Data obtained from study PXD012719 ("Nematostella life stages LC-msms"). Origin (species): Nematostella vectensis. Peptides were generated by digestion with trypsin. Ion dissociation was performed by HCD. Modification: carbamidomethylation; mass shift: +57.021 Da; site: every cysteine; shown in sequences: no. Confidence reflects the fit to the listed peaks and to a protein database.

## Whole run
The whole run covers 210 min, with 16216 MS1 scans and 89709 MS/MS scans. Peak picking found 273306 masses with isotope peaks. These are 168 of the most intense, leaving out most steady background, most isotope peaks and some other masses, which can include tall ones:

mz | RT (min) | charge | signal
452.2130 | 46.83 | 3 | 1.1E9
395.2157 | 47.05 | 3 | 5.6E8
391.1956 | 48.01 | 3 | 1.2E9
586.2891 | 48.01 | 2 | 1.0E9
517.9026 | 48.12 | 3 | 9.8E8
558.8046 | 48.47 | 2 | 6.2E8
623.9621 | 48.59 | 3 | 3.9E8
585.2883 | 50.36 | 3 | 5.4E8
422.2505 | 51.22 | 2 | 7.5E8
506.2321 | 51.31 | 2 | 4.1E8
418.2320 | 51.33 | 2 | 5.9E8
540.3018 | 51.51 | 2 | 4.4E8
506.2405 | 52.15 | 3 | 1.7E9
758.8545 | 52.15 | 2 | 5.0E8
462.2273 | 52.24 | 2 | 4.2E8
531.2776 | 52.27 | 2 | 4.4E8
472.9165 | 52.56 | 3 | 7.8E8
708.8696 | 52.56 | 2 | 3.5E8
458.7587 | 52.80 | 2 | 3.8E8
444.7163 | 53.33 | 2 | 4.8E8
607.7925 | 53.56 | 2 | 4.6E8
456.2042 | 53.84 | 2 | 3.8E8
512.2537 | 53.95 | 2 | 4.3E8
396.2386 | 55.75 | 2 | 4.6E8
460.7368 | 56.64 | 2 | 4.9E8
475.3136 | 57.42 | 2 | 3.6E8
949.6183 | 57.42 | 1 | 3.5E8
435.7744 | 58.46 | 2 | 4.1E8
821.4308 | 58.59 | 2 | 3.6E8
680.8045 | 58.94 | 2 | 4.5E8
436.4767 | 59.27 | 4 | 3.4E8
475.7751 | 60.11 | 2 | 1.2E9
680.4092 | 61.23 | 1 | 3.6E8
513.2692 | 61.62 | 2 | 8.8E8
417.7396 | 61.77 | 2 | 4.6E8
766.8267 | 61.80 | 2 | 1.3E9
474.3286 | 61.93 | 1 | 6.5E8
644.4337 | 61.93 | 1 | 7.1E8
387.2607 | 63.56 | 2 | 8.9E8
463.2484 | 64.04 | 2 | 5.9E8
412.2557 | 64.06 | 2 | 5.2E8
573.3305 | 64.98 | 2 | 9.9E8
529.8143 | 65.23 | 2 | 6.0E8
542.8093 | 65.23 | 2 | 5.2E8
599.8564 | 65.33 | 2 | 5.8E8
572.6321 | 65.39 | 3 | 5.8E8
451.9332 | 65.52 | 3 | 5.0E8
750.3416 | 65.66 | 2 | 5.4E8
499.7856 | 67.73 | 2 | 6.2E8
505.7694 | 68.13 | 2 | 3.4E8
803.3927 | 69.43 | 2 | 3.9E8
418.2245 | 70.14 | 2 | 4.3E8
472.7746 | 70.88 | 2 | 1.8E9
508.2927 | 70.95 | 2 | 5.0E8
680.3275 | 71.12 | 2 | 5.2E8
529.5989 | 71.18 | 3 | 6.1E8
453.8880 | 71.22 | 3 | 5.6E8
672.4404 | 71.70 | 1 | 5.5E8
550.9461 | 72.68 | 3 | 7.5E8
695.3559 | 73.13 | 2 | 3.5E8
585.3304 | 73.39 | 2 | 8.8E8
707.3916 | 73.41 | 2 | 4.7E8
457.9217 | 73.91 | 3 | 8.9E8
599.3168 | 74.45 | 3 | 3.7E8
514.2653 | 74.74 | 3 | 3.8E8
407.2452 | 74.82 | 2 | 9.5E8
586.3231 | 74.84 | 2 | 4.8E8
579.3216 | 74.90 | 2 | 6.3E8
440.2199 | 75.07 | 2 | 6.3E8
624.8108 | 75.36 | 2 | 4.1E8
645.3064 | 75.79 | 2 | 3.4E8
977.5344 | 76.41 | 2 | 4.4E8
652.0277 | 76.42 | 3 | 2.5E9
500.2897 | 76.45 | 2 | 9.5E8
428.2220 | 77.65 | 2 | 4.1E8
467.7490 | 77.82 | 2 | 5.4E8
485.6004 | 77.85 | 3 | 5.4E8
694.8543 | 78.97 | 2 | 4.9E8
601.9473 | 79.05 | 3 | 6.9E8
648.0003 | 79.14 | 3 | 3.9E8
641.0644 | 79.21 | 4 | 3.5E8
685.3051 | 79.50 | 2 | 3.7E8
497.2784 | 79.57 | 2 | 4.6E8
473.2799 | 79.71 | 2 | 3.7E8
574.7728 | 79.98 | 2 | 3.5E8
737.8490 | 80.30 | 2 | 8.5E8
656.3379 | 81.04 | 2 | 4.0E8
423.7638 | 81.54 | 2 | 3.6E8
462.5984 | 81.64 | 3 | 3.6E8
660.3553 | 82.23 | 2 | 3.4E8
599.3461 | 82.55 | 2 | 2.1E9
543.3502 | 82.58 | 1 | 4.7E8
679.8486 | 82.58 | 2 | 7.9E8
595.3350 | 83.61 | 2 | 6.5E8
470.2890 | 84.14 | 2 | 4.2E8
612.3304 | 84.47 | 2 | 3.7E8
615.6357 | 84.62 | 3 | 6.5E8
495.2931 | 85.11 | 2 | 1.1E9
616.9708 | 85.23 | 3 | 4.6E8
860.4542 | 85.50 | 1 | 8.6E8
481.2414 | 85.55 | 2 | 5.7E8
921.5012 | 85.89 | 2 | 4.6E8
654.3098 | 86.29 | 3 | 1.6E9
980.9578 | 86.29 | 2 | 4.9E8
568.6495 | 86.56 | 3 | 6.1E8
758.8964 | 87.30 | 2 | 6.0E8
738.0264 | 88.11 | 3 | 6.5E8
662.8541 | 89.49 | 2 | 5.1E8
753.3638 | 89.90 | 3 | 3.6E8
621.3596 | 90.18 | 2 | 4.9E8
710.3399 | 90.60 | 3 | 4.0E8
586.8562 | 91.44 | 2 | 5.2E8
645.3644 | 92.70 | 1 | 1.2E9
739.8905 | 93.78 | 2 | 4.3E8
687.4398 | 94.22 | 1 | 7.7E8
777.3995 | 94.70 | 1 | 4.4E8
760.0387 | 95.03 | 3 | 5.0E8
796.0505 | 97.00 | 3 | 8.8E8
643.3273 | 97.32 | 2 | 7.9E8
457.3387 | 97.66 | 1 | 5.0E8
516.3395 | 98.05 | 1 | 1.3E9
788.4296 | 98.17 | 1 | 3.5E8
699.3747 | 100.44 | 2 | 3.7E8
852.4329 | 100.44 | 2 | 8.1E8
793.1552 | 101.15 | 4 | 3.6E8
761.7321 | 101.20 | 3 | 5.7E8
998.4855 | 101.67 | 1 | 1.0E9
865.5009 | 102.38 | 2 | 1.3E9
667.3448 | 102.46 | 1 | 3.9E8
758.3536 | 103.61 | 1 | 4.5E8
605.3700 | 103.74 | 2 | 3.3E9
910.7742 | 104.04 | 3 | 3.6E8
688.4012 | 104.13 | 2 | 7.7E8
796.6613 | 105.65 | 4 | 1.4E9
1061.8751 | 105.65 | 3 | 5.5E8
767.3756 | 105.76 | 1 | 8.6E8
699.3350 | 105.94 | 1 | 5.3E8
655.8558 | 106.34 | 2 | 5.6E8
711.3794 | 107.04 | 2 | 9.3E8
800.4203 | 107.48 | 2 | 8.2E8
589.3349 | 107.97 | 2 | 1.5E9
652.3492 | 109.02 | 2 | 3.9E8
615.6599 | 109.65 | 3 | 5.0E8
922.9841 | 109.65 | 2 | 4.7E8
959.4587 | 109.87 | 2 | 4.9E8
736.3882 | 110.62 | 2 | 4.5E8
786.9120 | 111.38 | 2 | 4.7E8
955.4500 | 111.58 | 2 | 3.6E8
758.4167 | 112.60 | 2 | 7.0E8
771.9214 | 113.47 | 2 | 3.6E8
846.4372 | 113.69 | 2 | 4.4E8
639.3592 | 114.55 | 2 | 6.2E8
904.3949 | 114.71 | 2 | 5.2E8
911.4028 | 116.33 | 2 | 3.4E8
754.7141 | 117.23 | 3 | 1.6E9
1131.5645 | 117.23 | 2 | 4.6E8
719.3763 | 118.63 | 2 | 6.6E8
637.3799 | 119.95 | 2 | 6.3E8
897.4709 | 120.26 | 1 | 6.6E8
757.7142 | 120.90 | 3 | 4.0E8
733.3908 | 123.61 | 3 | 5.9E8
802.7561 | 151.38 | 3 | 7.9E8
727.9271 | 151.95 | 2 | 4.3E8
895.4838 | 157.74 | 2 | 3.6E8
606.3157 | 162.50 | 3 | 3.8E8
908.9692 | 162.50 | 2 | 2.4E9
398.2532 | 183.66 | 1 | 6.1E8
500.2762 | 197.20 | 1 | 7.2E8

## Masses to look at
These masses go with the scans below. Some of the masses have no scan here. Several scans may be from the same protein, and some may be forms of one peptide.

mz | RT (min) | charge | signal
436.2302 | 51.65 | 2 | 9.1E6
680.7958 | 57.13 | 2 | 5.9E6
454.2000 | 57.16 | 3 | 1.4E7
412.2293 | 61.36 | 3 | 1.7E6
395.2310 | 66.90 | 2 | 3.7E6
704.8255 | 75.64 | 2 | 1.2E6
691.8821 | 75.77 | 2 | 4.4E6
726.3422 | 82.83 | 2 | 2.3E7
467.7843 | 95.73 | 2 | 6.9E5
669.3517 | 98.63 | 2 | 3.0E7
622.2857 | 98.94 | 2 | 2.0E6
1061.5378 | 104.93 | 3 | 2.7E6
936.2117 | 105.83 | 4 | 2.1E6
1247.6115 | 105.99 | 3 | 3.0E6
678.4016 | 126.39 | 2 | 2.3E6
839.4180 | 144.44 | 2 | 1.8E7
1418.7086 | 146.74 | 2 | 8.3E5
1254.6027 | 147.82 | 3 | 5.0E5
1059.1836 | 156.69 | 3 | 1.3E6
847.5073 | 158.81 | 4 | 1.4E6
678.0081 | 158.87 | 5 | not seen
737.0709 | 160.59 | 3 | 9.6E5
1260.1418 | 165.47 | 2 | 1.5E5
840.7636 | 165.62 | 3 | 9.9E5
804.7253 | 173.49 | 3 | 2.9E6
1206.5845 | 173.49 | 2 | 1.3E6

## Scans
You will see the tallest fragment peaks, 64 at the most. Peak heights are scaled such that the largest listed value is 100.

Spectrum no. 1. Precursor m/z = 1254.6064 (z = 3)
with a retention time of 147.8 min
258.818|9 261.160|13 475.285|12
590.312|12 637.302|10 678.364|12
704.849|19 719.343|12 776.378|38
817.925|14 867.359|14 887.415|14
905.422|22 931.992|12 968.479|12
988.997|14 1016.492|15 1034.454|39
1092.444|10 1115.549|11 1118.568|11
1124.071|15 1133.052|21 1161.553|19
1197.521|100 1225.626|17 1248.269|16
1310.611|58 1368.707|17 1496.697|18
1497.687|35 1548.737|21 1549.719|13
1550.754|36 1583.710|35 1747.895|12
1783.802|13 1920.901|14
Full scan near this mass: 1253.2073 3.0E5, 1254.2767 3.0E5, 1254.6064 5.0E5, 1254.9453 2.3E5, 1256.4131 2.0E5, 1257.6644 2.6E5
Rank 1: FIEEQDRDKFVLLLDDAESWIYEEGEDQSIK as its M+2 isotope (confidence 0.75) or FIEEQ(+0.98)DRDKFVLLLDDAESWIYEEGEDQSIK as its M+1 isotope (confidence 0.15)
A deamidated peptide is hard to tell from a heavier isotope of the unmodified one.
From: Uncharacterized protein (NEMVEDRAFT_v1g233881, A7RFJ9)
Peak identities for the first candidate: y4 475.285; y5 +D 590.312; y6 +E 719.343; y7 +G 776.378; y8 +E 905.422; y9 +E 1034.454; y10 +Y 1197.521; y11 +I 1310.611; y12 +W 1496.697; y13 +S 1583.710; y15 +AE 1783.802; b2 +FI 261.160; b9 1161.553; b16^2 988.997; y8-18 887.415; y26-17^2 1548.737; precursor-17^3 1248.269

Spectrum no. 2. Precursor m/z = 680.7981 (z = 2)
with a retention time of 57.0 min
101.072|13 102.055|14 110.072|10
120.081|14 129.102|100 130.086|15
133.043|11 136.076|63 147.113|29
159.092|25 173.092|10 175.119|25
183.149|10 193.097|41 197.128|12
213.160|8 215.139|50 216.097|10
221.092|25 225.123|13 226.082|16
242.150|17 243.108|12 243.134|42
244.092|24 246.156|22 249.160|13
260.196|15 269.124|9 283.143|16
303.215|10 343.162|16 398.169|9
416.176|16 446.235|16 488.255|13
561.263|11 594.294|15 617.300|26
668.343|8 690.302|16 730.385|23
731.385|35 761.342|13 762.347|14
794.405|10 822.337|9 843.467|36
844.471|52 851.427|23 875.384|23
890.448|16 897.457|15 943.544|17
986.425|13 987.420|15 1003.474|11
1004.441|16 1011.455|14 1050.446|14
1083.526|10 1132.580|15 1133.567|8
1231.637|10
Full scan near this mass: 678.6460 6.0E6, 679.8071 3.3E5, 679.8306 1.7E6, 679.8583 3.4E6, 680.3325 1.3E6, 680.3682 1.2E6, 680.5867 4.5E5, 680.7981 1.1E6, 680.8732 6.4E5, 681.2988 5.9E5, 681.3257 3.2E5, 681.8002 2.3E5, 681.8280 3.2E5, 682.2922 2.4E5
Rank 1: GYECGLSSSCIK (confidence 0.99)
From: Alpha-mannosidase (NEMVEDRAFT_v1g166900, A7S628)
Peak identities: y1 +K 147.113; y2 +I 260.196; y5 +SSC 594.294; y7 +LS 794.405; y8 +G 851.427; y9 +C 1011.455; b2 +GY 221.092; y1-18 129.102; y1-17 130.086; a2 193.097; imm. E 102.055; imm. C(cam) 133.043; imm. Y 136.076

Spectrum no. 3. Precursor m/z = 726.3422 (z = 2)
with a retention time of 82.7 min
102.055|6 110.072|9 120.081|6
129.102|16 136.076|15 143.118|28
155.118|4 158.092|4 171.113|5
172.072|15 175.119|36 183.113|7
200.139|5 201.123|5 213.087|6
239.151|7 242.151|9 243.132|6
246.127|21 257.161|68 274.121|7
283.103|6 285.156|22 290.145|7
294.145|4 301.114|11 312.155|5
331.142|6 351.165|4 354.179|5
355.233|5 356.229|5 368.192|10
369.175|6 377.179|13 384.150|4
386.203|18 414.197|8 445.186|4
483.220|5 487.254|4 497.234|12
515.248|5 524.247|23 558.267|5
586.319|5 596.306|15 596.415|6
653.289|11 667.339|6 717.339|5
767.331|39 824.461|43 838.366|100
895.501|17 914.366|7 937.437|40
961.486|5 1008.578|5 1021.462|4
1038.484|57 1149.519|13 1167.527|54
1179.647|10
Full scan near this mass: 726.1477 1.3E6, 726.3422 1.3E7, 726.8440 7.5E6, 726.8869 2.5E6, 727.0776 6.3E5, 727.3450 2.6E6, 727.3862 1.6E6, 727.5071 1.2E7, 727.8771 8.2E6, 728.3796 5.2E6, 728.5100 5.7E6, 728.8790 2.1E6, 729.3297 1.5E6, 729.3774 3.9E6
Rank 1: GGGIETVANEFSDR (confidence 0.99)
From: Uncharacterized protein (NEMVEDRAFT_v1g233881, A7RFJ9)
Peak identities: y1 +R 175.119; y2 +D 290.145; y3 +S 377.179; y4 +F 524.247; y5 +E 653.289; y6 +N 767.331; y7 +A 838.366; y8 +V 937.437; y9 +T 1038.484; y10 +E 1167.527; b3 +GGG 172.072; b4 +I 285.156; b5 +E 414.197; b6 +T 515.248; y1-17 158.092; y9-17 1021.462; y10-18 1149.519; b6-18 497.234; b7-18 596.306; b8-18 667.339; a4 257.161; a5 386.203; a6 487.254; precursor-18^2 717.339; internal GI-28 143.118; internal GI 171.113; internal TV-18 183.113; internal TV 201.123; internal IE 243.132; imm. E 102.055; imm. F 120.081

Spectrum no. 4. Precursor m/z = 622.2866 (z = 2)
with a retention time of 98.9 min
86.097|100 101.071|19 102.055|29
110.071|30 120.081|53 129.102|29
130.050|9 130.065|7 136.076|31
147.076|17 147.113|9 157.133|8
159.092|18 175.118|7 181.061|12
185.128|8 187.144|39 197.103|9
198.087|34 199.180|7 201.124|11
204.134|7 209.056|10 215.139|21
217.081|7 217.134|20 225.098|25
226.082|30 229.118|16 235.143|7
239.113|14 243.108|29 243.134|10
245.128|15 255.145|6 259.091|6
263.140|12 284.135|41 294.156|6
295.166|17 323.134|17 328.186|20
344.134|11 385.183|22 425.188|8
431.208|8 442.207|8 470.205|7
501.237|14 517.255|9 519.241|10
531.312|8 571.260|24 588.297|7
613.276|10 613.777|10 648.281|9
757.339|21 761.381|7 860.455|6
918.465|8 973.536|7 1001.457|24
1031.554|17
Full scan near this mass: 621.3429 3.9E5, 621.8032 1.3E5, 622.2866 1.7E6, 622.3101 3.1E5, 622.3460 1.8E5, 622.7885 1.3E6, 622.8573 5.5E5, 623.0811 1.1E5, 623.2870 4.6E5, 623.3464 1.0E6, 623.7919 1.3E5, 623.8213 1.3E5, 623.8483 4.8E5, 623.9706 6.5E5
Rank 1: QNPFWWTHQ (confidence 0.99)
From: MPN domain-containing protein (NEMVEDRAFT_v1g185061, A7S335)
Peak identities: y1 +Q 147.076; y2 +H 284.135; y3 +T 385.183; y4 +W 571.260; y5 +W 757.339; y7 +PF 1001.457; y7^2 501.237; b2 +QN 243.108; y1-17 130.050; b2-18 225.098; b2-17 226.082; b3-17 323.134; b4-17 470.205; a1 101.071; precursor-18^2 613.276; precursor-17^2 613.777; internal PFW 431.208; imm. H 110.071; imm. F 120.081; imm. W 159.092

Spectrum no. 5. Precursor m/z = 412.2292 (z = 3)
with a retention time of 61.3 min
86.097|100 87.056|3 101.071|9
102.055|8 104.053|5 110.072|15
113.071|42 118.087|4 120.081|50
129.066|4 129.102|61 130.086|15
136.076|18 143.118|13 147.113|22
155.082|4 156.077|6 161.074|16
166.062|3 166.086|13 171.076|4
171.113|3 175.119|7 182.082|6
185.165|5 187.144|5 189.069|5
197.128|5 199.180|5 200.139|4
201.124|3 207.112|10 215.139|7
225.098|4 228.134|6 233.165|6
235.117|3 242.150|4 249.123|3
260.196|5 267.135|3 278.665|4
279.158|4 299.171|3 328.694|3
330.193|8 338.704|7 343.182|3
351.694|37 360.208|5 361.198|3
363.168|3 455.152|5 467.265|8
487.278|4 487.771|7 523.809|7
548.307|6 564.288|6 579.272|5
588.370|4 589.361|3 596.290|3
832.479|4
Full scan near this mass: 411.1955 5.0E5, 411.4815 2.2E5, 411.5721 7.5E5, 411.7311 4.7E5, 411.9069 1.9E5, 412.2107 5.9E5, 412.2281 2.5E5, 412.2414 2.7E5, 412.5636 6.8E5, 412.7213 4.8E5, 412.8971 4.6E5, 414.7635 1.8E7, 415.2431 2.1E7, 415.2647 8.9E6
Rank 1: GMLTDKDTLIK (confidence 0.99)
From: Suppressor of Ty 6 homolog (NEMVEDRAFT_v1g192816, A7SRR7)
Peak identities: y1 +K 147.113; y2 +I 260.196; y3^2 +L 187.144; y5 +DT 589.361; y7 +DK 832.479; y8^2 +T 467.265; y9^2 +L 523.809; b2 +GM 189.069; y1-18 129.102; y1-17 130.086; a2 161.074; imm. L/I 86.097; imm. M 104.053

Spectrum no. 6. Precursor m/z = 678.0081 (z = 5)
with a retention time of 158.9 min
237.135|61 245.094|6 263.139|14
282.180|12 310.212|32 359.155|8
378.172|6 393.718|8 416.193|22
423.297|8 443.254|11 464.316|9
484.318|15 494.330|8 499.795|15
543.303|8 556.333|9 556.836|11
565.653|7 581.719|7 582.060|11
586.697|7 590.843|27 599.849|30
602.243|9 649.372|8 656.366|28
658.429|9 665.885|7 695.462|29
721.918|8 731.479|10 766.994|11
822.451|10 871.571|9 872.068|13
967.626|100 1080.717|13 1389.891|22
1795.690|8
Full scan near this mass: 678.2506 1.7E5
Rank 1: HVPTTLHVLLSMLNSPLAAPVLIPVILELRK as its M+1 isotope (confidence 0.85) or another sequence or form (confidence 0.15)
From: Stalled ribosome sensor GCN1-like N-terminal domain-containing protein (NEMVEDRAFT_v1g20230, A7SAH2)
Peak identities: y5 658.429; y8 +PVI 967.626; y8^2 484.318; y9 +I 1080.717; y12^2 +PVL 695.462; y16^2 871.571; b2 +HV 237.135; b6 649.372; b7^2 +H 393.718; b8^2 +V 443.254; b9^2 +L 499.795; b10^2 +L 556.333; b11^2 +S 599.849; b13^2 +ML 721.918; b15^2 +NS 822.451; b11-18^2 590.843; b12-18^2 656.366; internal PLA 282.180; internal PVL 310.212; internal PVLI 423.297; b10^2 M+1 556.836; y16^2 M+1 872.068

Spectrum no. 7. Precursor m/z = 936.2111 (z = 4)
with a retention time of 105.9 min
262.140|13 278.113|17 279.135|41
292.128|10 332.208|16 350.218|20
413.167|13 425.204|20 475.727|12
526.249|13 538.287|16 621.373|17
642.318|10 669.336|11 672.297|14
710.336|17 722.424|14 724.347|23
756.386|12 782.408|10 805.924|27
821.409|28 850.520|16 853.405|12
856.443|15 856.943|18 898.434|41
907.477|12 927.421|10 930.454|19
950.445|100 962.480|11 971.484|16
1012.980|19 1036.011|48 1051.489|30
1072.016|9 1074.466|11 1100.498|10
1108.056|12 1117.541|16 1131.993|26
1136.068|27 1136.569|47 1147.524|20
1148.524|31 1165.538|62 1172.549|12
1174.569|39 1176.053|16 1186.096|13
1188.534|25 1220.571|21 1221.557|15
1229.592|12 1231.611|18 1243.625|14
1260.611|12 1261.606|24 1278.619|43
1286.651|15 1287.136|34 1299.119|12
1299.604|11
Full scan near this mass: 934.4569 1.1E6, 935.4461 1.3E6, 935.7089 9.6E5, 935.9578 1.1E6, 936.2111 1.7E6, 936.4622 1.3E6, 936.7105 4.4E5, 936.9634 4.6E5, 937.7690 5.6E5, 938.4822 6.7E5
Rank 1: HLVTGLTKPEFCQVTTEEYNILNTPEGEIYDK as its M+3 isotope (confidence 0.90) or HLVTGLTKPEFCQVTTEEYN(+0.98)ILNTPEGEIYDK as its M+2 isotope (confidence 0.05)
A deamidated peptide is hard to tell from a heavier isotope of the unmodified one.
From: Stalled ribosome sensor GCN1-like N-terminal domain-containing protein (NEMVEDRAFT_v1g20230, A7SAH2)
Peak identities for the first candidate: y2 +DK 262.140; y3 +Y 425.204; y4 +I 538.287; y6 +GE 724.347; y8 +PE 950.445; y8^2 475.727; y9 +T 1051.489; y9^2 526.249; y10 +N 1165.538; y11 +L 1278.619; b3 +HLV 350.218; b6 +TGL 621.373; b7 +T 722.424; b8 +K 850.520; b13^2 756.386; b14^2 +V 805.924; b15^2 +T 856.443; b17^2 +TE 971.484; b18^2 +E 1036.011; b19^2 +Y 1117.541; b20^2 +N 1174.569; b24^3 930.454; y10-18 1147.524; y10-17 1148.524; y11-18 1260.611; y11-17 1261.606; b3-18 332.208; b17-18^2 962.480; internal YN 278.113; internal PEGE 413.167; b15^2 M+1 856.943

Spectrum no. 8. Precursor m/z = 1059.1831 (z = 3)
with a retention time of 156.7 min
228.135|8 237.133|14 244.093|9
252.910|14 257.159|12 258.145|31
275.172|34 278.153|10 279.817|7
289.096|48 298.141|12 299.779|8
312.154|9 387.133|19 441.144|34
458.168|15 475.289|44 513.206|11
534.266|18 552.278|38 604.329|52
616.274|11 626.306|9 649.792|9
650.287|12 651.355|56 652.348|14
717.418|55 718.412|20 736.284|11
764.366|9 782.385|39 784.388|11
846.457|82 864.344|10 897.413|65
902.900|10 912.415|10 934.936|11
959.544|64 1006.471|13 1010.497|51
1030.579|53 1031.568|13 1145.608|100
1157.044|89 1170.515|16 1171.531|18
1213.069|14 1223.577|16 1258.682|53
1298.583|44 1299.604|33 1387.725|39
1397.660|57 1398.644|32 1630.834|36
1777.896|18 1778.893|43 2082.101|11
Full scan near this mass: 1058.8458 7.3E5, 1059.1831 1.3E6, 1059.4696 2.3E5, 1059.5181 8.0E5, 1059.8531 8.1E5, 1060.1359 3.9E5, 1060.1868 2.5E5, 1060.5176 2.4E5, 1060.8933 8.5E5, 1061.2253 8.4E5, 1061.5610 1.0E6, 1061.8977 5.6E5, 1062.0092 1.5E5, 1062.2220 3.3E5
Rank 1: VHESVVMDLCQVFDQELDALEIETVQK as its M+1 isotope (confidence 0.99)
From: MPN domain-containing protein (NEMVEDRAFT_v1g185061, A7S335)
Peak identities: y2 +QK 275.172; y4 +TV 475.289; y5 +E 604.329; y6 +I 717.418; y7 +E 846.457; y8 +L 959.544; y9 +A 1030.579; y10 +D 1145.608; y11 +L 1258.682; y12 +E 1387.725; y14 +DQ 1630.834; y15 +F 1777.896; b2 +VH 237.133; b5 +ESV 552.278; b6 +V 651.355; b7 +M 782.385; b8 +D 897.413; b9 +L 1010.497; b10 +C 1170.515; b11 +Q 1298.583; b11^2 649.792; b12 +V 1397.660; y2-18 257.159; y2-17 258.145; b5-18 534.266; b7-18 764.366; b17-18^2 1006.471; internal QV 228.135; internal DQ 244.093; internal CQ 289.096; y15 M+1 1778.893

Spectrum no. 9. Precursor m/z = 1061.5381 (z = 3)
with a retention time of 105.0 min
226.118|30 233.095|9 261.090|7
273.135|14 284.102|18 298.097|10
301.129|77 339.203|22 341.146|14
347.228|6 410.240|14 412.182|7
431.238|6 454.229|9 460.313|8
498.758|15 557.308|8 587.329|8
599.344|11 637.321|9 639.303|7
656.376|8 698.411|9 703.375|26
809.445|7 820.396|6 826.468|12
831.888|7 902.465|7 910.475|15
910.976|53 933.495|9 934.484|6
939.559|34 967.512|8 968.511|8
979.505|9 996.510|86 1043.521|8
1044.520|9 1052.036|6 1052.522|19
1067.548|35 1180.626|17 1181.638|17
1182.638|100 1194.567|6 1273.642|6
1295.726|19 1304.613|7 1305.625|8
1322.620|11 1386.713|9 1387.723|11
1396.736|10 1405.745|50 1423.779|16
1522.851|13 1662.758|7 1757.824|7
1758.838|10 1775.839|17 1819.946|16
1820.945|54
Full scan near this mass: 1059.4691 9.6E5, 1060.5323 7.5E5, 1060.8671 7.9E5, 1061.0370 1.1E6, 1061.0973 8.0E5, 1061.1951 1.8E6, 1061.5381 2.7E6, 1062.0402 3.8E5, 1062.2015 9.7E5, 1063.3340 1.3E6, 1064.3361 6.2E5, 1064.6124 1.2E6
Rank 1: EMEPLGWIHTQPNELPQLAPQDVTTHAK as its M+2 isotope (confidence 0.90)
From: MPN domain-containing protein (NEMVEDRAFT_v1g185061, A7S335)
Peak identities: y5 557.308; y6 +V 656.376; y9 +PQD 996.510; y9^2 498.758; y10 +A 1067.548; y11 +L 1180.626; y13 +PQ 1405.745; y13^2 703.375; b2 +EM 261.090; b10 1194.567; b11 +Q 1322.620; b14 +PNE 1662.758; b14^2 831.888; b15 +L 1775.839; y13-18 1387.723; b11-18 1304.613; b15-18 1757.824; a2 233.095; internal LPQ 339.203; internal PNE 341.146; internal PQLA 410.240; internal APQD 412.182; internal PNEL 454.229; y11 M+1 1181.638; y11 M+2 1182.638; b11-18 M+1 1305.625; b15-18 M+1 1758.838

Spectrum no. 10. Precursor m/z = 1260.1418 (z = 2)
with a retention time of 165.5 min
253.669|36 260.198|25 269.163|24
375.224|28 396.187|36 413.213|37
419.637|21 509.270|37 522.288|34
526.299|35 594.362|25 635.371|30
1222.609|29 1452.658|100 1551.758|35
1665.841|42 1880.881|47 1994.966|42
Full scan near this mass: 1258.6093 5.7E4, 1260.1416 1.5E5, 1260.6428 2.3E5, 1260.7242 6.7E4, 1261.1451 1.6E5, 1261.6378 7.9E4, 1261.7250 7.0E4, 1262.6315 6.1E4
Rank 1: LGNQLLTDLVDDNYFYLFDLK (confidence 0.99)
From: MPN domain-containing protein (NEMVEDRAFT_v1g185061, A7S335)
Peak identities: y2 +LK 260.198; y3 +D 375.224; y4 +F 522.288; y5 +L 635.371; y9 1222.609; y11 +DD 1452.658; y12 +V 1551.758; y15 +TDL 1880.881; b4 413.213; b5 +L 526.299; b4-17 396.187; b5-17 509.270

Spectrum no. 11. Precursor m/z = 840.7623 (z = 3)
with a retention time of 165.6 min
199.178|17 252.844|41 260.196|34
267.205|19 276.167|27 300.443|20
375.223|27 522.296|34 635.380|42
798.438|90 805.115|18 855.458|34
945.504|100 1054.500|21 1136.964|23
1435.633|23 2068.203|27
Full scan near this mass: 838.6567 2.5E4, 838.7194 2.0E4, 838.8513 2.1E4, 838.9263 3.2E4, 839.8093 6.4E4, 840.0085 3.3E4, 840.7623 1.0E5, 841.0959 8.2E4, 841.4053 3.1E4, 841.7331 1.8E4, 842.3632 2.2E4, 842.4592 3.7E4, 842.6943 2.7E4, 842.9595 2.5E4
Rank 1: LGNQLLTDLVDDNYFYLFDLK as its M+1 isotope (confidence 0.85) or another sequence or form (confidence 0.15)
From: MPN domain-containing protein (NEMVEDRAFT_v1g185061, A7S335)
Peak identities: y2 +LK 260.196; y3 +D 375.223; y4 +F 522.296; y5 +L 635.380; y6 +Y 798.438; y7 +F 945.504; b8 855.458; y11-17 1435.633

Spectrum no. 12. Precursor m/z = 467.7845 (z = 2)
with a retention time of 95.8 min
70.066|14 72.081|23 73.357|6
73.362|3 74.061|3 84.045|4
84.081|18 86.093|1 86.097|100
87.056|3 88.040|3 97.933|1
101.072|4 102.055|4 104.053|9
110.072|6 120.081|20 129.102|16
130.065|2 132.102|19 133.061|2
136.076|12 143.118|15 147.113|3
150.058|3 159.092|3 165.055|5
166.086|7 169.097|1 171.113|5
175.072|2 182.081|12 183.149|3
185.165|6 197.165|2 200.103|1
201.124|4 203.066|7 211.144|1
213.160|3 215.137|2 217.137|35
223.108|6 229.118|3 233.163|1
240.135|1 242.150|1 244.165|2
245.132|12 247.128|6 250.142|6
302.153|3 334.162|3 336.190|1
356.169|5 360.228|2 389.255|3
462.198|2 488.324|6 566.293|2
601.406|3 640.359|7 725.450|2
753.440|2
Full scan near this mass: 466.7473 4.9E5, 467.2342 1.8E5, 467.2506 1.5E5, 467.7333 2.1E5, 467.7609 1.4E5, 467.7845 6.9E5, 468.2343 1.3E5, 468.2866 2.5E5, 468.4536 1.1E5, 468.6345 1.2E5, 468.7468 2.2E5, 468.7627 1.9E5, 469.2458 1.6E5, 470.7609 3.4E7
Rank 1: KFIVISDL (confidence 0.65) or another sequence or form (confidence 0.35)
From: MPN domain-containing protein (NEMVEDRAFT_v1g185061, A7S335), if the peptide is right
Peak identities: y1 +L 132.102; y2 +D 247.128; y3 +S 334.162; b3 +KFI 389.255; b4 +V 488.324; b5 +I 601.406; y2-18 229.118; internal FIV 360.228; imm. V 72.081; imm. K-17 84.081; imm. L/I 86.097; imm. D 88.040; imm. F 120.081

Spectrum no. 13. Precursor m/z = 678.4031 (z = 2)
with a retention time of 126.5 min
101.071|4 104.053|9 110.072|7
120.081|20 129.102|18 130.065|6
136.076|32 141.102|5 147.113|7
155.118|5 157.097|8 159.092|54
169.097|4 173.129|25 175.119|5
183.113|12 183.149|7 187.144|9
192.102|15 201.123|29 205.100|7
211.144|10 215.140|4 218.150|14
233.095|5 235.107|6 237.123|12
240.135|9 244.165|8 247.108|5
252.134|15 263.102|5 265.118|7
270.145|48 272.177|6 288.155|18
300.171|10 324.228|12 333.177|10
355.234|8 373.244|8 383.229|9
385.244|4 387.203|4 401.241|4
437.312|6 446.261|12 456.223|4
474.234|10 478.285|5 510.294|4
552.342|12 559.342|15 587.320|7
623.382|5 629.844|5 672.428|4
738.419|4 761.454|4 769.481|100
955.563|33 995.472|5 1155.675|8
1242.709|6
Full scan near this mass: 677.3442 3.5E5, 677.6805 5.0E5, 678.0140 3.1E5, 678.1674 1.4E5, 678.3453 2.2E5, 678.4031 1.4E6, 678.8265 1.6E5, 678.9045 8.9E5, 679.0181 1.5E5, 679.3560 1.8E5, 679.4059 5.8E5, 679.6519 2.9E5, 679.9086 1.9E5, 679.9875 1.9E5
Rank 1: ISSLWPILLDAK (confidence 0.99)
From: Stalled ribosome sensor GCN1-like N-terminal domain-containing protein (NEMVEDRAFT_v1g20230, A7SAH2)
Peak identities: y1 +K 147.113; y2 +A 218.150; y3 +D 333.177; y4 +L 446.261; y5 +L 559.342; y6 +I 672.428; y7 +P 769.481; y7^2 385.244; y8 +W 955.563; y8^2 478.285; y10 +SL 1155.675; y11 +S 1242.709; b2 +IS 201.123; b3 +S 288.155; b4 +L 401.241; b5 +W 587.320; y1-18 129.102; b2-18 183.113; b3-18 270.145; b4-18 383.229; a2 173.129; a4 373.244; internal PI-28 183.149; internal PI 211.144; internal LW-28 272.177; internal LW 300.171; internal PIL 324.228; internal SLW 387.203; internal PILL 437.312; internal SSLW 474.234; internal PILLD 552.342; imm. W 159.092

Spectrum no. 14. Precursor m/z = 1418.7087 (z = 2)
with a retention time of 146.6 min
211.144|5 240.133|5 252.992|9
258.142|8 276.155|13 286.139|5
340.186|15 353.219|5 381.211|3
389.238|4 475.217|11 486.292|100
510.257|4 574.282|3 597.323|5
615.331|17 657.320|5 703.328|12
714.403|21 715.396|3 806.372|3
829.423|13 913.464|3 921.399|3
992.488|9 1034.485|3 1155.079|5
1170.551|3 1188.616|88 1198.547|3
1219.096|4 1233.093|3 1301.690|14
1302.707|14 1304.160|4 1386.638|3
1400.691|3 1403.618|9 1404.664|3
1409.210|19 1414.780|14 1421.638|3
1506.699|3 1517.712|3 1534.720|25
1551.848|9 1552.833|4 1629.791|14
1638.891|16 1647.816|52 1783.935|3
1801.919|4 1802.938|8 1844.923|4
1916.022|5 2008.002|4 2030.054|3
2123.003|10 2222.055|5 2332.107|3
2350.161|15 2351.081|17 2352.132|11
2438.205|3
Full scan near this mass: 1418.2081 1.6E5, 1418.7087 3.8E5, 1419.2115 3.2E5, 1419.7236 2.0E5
Rank 1: EVGIEFMDLYSHLIPVYDVEPLEK as its M+1 isotope (confidence 0.99)
From: MPN domain-containing protein (NEMVEDRAFT_v1g185061, A7S335)
Peak identities: y2 +EK 276.155; y3 +L 389.238; y4 +P 486.292; y5 +E 615.331; y6 +V 714.403; y7 +D 829.423; y8 +Y 992.488; y10 +PV 1188.616; y11 +I 1301.690; y12 +L 1414.780; y13 +H 1551.848; y14 +S 1638.891; y15 +Y 1801.919; y17 +DL 2030.054; y20^2 +EFM 1219.096; y22^2 +GI 1304.160; b3 +EVG 286.139; b7 806.372; b8 +D 921.399; b9 +L 1034.485; b12 +YSH 1421.638; b13 +L 1534.720; b14 +I 1647.816; b20 2350.161; y5-18 597.323; y15-18 1783.935; b4-18 381.211; b5-18 510.257; b6-18 657.320; b12-18 1403.618; b14-18 1629.791; b16-18^2 913.464; b20-18 2332.107; a3 258.142; precursor-18^2 1409.210; internal IP 211.144; internal EPL 340.186; internal PVYD 475.217; internal PVYDVE 703.328

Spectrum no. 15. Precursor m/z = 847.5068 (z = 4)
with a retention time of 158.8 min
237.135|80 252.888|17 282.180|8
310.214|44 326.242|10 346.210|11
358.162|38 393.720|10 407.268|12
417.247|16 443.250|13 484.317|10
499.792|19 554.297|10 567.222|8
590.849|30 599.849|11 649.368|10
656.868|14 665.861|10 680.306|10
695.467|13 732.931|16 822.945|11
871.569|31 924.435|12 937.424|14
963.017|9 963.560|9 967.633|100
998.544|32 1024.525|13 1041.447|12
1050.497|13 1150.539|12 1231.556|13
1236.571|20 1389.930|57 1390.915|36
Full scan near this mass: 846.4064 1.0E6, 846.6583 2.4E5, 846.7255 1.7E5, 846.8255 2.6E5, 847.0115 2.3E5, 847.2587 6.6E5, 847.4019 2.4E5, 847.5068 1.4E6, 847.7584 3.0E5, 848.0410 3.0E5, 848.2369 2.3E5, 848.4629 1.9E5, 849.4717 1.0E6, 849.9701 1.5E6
Rank 1: HVPTTLHVLLSMLN(+0.98)SPLAAPVLIPVILELRK as its M+1 isotope (confidence 0.75) or HVPTTLHVLLSMLNSPLAAPVLIPVILELRK as its M+2 isotope (confidence 0.15)
A deamidated peptide is hard to tell from a heavier isotope of the unmodified one.
From: Stalled ribosome sensor GCN1-like N-terminal domain-containing protein (NEMVEDRAFT_v1g20230, A7SAH2)
Peak identities for the first candidate: y8 967.633; y8^2 484.317; y12 1389.930; y12^2 695.467; y16^2 871.569; b2 +HV 237.135; b6 649.368; b7^2 +H 393.720; b8^2 +V 443.250; b9^2 +L 499.792; b11^2 +LS 599.849; b15^2 822.945; b11-18^2 590.849; internal PLA 282.180; internal PVL 310.214; internal VLL 326.242

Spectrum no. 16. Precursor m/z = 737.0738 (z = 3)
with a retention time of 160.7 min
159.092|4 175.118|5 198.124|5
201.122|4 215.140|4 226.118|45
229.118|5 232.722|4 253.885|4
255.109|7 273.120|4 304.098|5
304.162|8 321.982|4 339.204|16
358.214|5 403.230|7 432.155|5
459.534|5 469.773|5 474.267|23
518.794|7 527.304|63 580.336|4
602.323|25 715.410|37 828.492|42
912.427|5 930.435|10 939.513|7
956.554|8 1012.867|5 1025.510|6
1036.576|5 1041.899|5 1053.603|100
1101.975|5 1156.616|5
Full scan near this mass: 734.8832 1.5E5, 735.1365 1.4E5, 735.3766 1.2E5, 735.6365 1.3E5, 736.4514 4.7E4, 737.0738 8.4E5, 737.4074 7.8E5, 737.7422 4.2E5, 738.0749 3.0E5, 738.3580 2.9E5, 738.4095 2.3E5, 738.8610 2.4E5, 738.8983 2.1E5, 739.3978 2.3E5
Rank 1: GNTLLQGMDILPQLLQAVER (confidence 0.99)
From: Stalled ribosome sensor GCN1-like N-terminal domain-containing protein (NEMVEDRAFT_v1g20230, A7SAH2)
Peak identities: y1 +R 175.118; y2 +E 304.162; y3 +V 403.230; y4 +A 474.267; y5 +Q 602.323; y6 +L 715.410; y6^2 358.214; y7 +L 828.492; y8 +Q 956.554; y9 +P 1053.603; y9^2 527.304; b3 +GNT 273.120; b9 930.435; b11 +IL 1156.616; y8-18^2 469.773; y9-17 1036.576; y9-17^2 518.794; b3-18 255.109; b9-18 912.427; b10-18 1025.510; internal PQ-28 198.124; internal DI-28 201.122; internal TL 215.140; internal PQ 226.118; internal DI 229.118; internal GMD 304.098; internal LPQ 339.204; internal QGMD 432.155

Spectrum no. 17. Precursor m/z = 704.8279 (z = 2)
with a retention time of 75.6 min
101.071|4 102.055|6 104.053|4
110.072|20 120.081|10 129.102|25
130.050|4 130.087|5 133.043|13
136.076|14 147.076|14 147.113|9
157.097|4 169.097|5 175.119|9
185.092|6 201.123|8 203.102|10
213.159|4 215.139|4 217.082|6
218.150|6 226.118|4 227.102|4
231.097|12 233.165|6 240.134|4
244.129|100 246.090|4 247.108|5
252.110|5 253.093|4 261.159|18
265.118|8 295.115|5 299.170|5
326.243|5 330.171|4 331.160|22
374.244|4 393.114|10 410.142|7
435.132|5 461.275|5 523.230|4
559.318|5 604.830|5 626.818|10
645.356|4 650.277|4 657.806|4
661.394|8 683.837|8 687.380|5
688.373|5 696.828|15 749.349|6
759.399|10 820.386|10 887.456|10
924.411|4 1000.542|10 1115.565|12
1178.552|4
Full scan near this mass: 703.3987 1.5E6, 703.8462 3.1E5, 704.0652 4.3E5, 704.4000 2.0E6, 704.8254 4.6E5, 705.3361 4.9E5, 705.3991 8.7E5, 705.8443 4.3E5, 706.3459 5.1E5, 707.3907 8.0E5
Rank 1: TEMNLAVEMENK (confidence 0.99)
From: Uncharacterized protein (NEMVEDRAFT_v1g233881, A7RFJ9)
Peak identities: y1 +K 147.113; y5 650.277; y6 +V 749.349; y7 +A 820.386; y10 +MNL 1178.552; b2 +TE 231.097; y1-18 129.102; y1-17 130.087; y2-17 244.129; a2 203.102; internal NLA 299.170; imm. E 102.055; imm. M 104.053

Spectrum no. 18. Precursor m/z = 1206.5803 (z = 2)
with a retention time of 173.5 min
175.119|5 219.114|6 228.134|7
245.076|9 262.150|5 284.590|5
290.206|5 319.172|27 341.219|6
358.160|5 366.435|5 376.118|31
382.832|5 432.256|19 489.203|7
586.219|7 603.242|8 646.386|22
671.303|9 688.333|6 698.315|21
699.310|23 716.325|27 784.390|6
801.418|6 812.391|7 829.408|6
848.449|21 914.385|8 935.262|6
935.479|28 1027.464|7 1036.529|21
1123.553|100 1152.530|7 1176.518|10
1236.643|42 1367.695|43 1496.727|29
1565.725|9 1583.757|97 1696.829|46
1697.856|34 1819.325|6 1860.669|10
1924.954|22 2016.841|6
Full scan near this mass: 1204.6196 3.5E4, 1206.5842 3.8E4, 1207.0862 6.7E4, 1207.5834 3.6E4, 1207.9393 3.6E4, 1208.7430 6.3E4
Rank 1: EDMINLLSEMISTSSDTILGSR (confidence 0.99)
From: Stalled ribosome sensor GCN1-like N-terminal domain-containing protein (NEMVEDRAFT_v1g20230, A7SAH2)
Peak identities: y1 +R 175.119; y2 +S 262.150; y3 +G 319.172; y4 +L 432.256; y6 +TI 646.386; y8 +SD 848.449; y9 +S 935.479; y10 +T 1036.529; y11 +S 1123.553; y12 +I 1236.643; y13 +M 1367.695; y14 +E 1496.727; y15 +S 1583.757; y16 +L 1696.829; b2 +ED 245.076; b3 +M 376.118; b4 +I 489.203; b5 +N 603.242; b6 +L 716.325; b7 +L 829.408; b10 +SEM 1176.518; y15-18 1565.725; b5-17 586.219; b6-18 698.315; b6-17 699.310; b7-17 812.391; b9-18 1027.464; a6 688.333; a7 801.418; internal IN 228.134; internal INL 341.219

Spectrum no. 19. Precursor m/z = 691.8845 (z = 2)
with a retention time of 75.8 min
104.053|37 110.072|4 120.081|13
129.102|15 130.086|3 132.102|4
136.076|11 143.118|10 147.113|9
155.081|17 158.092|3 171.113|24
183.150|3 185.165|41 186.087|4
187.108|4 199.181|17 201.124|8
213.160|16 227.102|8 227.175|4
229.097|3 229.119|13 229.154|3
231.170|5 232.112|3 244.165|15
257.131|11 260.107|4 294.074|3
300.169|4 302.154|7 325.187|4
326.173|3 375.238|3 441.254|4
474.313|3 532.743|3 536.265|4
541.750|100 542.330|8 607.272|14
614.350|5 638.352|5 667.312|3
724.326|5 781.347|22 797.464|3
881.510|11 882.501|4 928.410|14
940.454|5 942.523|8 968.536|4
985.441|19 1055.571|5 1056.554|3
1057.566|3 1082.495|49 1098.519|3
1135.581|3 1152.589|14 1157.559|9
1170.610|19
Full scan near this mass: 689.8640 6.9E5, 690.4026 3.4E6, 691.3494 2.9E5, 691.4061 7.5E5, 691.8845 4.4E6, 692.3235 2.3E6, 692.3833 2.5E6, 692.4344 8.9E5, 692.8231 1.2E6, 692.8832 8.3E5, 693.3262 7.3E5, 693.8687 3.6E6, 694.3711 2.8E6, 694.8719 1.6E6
Rank 1: IDVSSPAVGVVDPK (confidence 0.90)
From: Calsequestrin (NEMVEDRAFT_v1g219307, A7SY15)
Peak identities: y1 +K 147.113; y2 +P 244.165; y6 614.350; y9 +PAV 881.510; y9^2 441.254; y10 +S 968.536; y11 +S 1055.571; b2 +ID 229.119; y1-18 129.102; y1-17 130.086; a2 201.124

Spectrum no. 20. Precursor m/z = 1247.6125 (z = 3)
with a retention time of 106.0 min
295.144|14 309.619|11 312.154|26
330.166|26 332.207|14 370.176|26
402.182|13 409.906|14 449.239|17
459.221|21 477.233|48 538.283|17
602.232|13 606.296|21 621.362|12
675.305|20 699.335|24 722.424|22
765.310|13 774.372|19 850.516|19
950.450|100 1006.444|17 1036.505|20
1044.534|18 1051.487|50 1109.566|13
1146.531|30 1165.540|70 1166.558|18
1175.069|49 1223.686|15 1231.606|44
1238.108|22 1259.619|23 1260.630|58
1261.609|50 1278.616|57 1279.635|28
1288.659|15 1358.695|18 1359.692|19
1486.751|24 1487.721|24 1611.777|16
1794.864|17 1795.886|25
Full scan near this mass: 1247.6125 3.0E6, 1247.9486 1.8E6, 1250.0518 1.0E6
Rank 1: HLVTGLTKPEFCQ(+0.98)VTTEEYNILNTPEGEIYDK as its M+1 isotope (confidence 0.75) or HLVTGLTKPEFCQVTTEEYN(+0.98)ILNTPEGEIYDK as its M+1 isotope (confidence 0.10) or another sequence or form (confidence 0.15)
From: Stalled ribosome sensor GCN1-like N-terminal domain-containing protein (NEMVEDRAFT_v1g20230, A7SAH2)
Peak identities for the first candidate: y4 538.283; y8 950.450; y9 +T 1051.487; y10 +N 1165.540; y11 +L 1278.616; b6 621.362; b7 +T 722.424; b8 +K 850.516; b11 +PEF 1223.686; b18^2 1036.505; b20^2 +YN 1175.069; b21^2 +I 1231.606; y11-18 1260.630; y11-17 1261.609; y13-18 1487.721; b3-18 332.207; b16-18 1795.886; b20-17^2 1166.558; b22-17^2 1279.635; internal Q(+0.98)VT-18 312.154; internal Q(+0.98)VT 330.166

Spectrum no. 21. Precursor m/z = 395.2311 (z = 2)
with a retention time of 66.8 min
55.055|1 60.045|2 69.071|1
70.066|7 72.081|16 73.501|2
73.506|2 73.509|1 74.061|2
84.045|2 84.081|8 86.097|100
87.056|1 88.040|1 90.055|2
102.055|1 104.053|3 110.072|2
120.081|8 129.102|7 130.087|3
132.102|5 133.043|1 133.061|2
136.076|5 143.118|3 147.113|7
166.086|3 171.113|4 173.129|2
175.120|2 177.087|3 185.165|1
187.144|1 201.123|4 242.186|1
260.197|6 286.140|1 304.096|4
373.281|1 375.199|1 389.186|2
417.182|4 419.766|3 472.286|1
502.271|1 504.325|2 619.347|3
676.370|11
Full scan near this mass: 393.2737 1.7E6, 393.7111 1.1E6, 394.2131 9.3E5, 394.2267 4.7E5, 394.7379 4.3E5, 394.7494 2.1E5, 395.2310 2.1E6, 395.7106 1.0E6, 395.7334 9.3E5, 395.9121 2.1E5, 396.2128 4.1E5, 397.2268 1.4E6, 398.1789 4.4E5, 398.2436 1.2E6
Rank 1: LGDMILK (confidence 0.99)
From: MPN domain-containing protein (NEMVEDRAFT_v1g185061, A7S335)
Peak identities: y1 +K 147.113; y2 +L 260.197; y3 +I 373.281; y4 +M 504.325; y5 +D 619.347; y6 +G 676.370; b2 +LG 171.113; b3 +D 286.140; b4 +M 417.182; y1-18 129.102; y1-17 130.087; y2-18 242.186; a2 143.118; a4 389.186; internal GDM 304.096; imm. K-17 84.081; imm. L/I 86.097; imm. D 88.040; imm. M 104.053

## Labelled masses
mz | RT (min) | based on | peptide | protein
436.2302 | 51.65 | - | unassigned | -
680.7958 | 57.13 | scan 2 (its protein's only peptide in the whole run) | GYECGLSSSCIK | Alpha-mannosidase (A7S628) (rests on one peptide)
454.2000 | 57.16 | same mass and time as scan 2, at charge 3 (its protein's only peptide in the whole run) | GYECGLSSSCIK | Alpha-mannosidase (A7S628) (rests on one peptide)
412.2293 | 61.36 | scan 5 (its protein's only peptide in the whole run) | GMLTDKDTLIK | Suppressor of Ty 6 homolog (A7SRR7) (rests on one peptide)
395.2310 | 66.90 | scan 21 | LGDMILK | MPN domain-containing protein (A7S335)
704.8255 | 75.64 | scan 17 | TEMNLAVEMENK | Uncharacterized protein (A7RFJ9)
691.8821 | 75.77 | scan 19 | IDVSSPAVGVVDPK | Calsequestrin (A7SY15)
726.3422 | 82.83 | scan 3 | GGGIETVANEFSDR | Uncharacterized protein (A7RFJ9)
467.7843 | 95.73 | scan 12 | KFIVISDL (uncertain) | MPN domain-containing protein (A7S335), if the peptide is right
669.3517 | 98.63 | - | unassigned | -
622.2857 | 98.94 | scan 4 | QNPFWWTHQ | MPN domain-containing protein (A7S335)
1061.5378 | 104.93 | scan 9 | EMEPLGWIHTQPNELPQLAPQDVTTHAK as its M+2 isotope | MPN domain-containing protein (A7S335)
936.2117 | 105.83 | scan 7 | HLVTGLTKPEFCQVTTEEYNILNTPEGEIYDK as its M+3 isotope | Stalled ribosome sensor GCN1-like N-terminal domain-containing protein (A7SAH2)
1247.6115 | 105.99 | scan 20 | HLVTGLTKPEFCQ(+0.98)VTTEEYNILNTPEGEIYDK as its M+1 isotope (uncertain) | Stalled ribosome sensor GCN1-like N-terminal domain-containing protein (A7SAH2)
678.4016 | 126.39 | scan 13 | ISSLWPILLDAK | Stalled ribosome sensor GCN1-like N-terminal domain-containing protein (A7SAH2)
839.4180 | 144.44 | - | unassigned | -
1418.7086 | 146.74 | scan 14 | EVGIEFMDLYSHLIPVYDVEPLEK as its M+1 isotope | MPN domain-containing protein (A7S335)
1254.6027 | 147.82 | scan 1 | FIEEQDRDKFVLLLDDAESWIYEEGEDQSIK as its M+2 isotope (uncertain) | Uncharacterized protein (A7RFJ9)
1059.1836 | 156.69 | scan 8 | VHESVVMDLCQVFDQELDALEIETVQK as its M+1 isotope | MPN domain-containing protein (A7S335)
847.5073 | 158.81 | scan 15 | HVPTTLHVLLSMLN(+0.98)SPLAAPVLIPVILELRK as its M+1 isotope (uncertain) | Stalled ribosome sensor GCN1-like N-terminal domain-containing protein (A7SAH2)
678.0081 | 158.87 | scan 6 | HVPTTLHVLLSMLNSPLAAPVLIPVILELRK as its M+1 isotope | Stalled ribosome sensor GCN1-like N-terminal domain-containing protein (A7SAH2)
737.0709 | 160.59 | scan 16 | GNTLLQGMDILPQLLQAVER | Stalled ribosome sensor GCN1-like N-terminal domain-containing protein (A7SAH2)
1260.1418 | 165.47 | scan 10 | LGNQLLTDLVDDNYFYLFDLK | MPN domain-containing protein (A7S335)
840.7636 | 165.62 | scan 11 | LGNQLLTDLVDDNYFYLFDLK as its M+1 isotope | MPN domain-containing protein (A7S335)
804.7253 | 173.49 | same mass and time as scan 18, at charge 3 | EDMINLLSEMISTSSDTILGSR | Stalled ribosome sensor GCN1-like N-terminal domain-containing protein (A7SAH2)
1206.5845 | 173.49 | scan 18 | EDMINLLSEMISTSSDTILGSR | Stalled ribosome sensor GCN1-like N-terminal domain-containing protein (A7SAH2)

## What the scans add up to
- Scans 1, 3 and 17: 3 peptides of Uncharacterized protein (NEMVEDRAFT_v1g233881, A7RFJ9). These scans cover residues 20-33, 597-608 and 644-674 of its 843 residues.
- Scans 4, 8, 9, 10, 11, 14 and 21: 6 peptides of MPN domain-containing protein (NEMVEDRAFT_v1g185061, A7S335). These scans cover residues 180-200, 832-855, 1389-1397, 1524-1550, 1841-1847 and 2110-2137 of its 2274 residues. Scan 12 may belong here too.
- Scans 6, 7, 13, 15, 16, 18 and 20: 5 peptides of Stalled ribosome sensor GCN1-like N-terminal domain-containing protein (NEMVEDRAFT_v1g20230, A7SAH2). These scans cover residues 358-377, 412-423, 650-681, 786-816 and 942-963 of its 984 residues.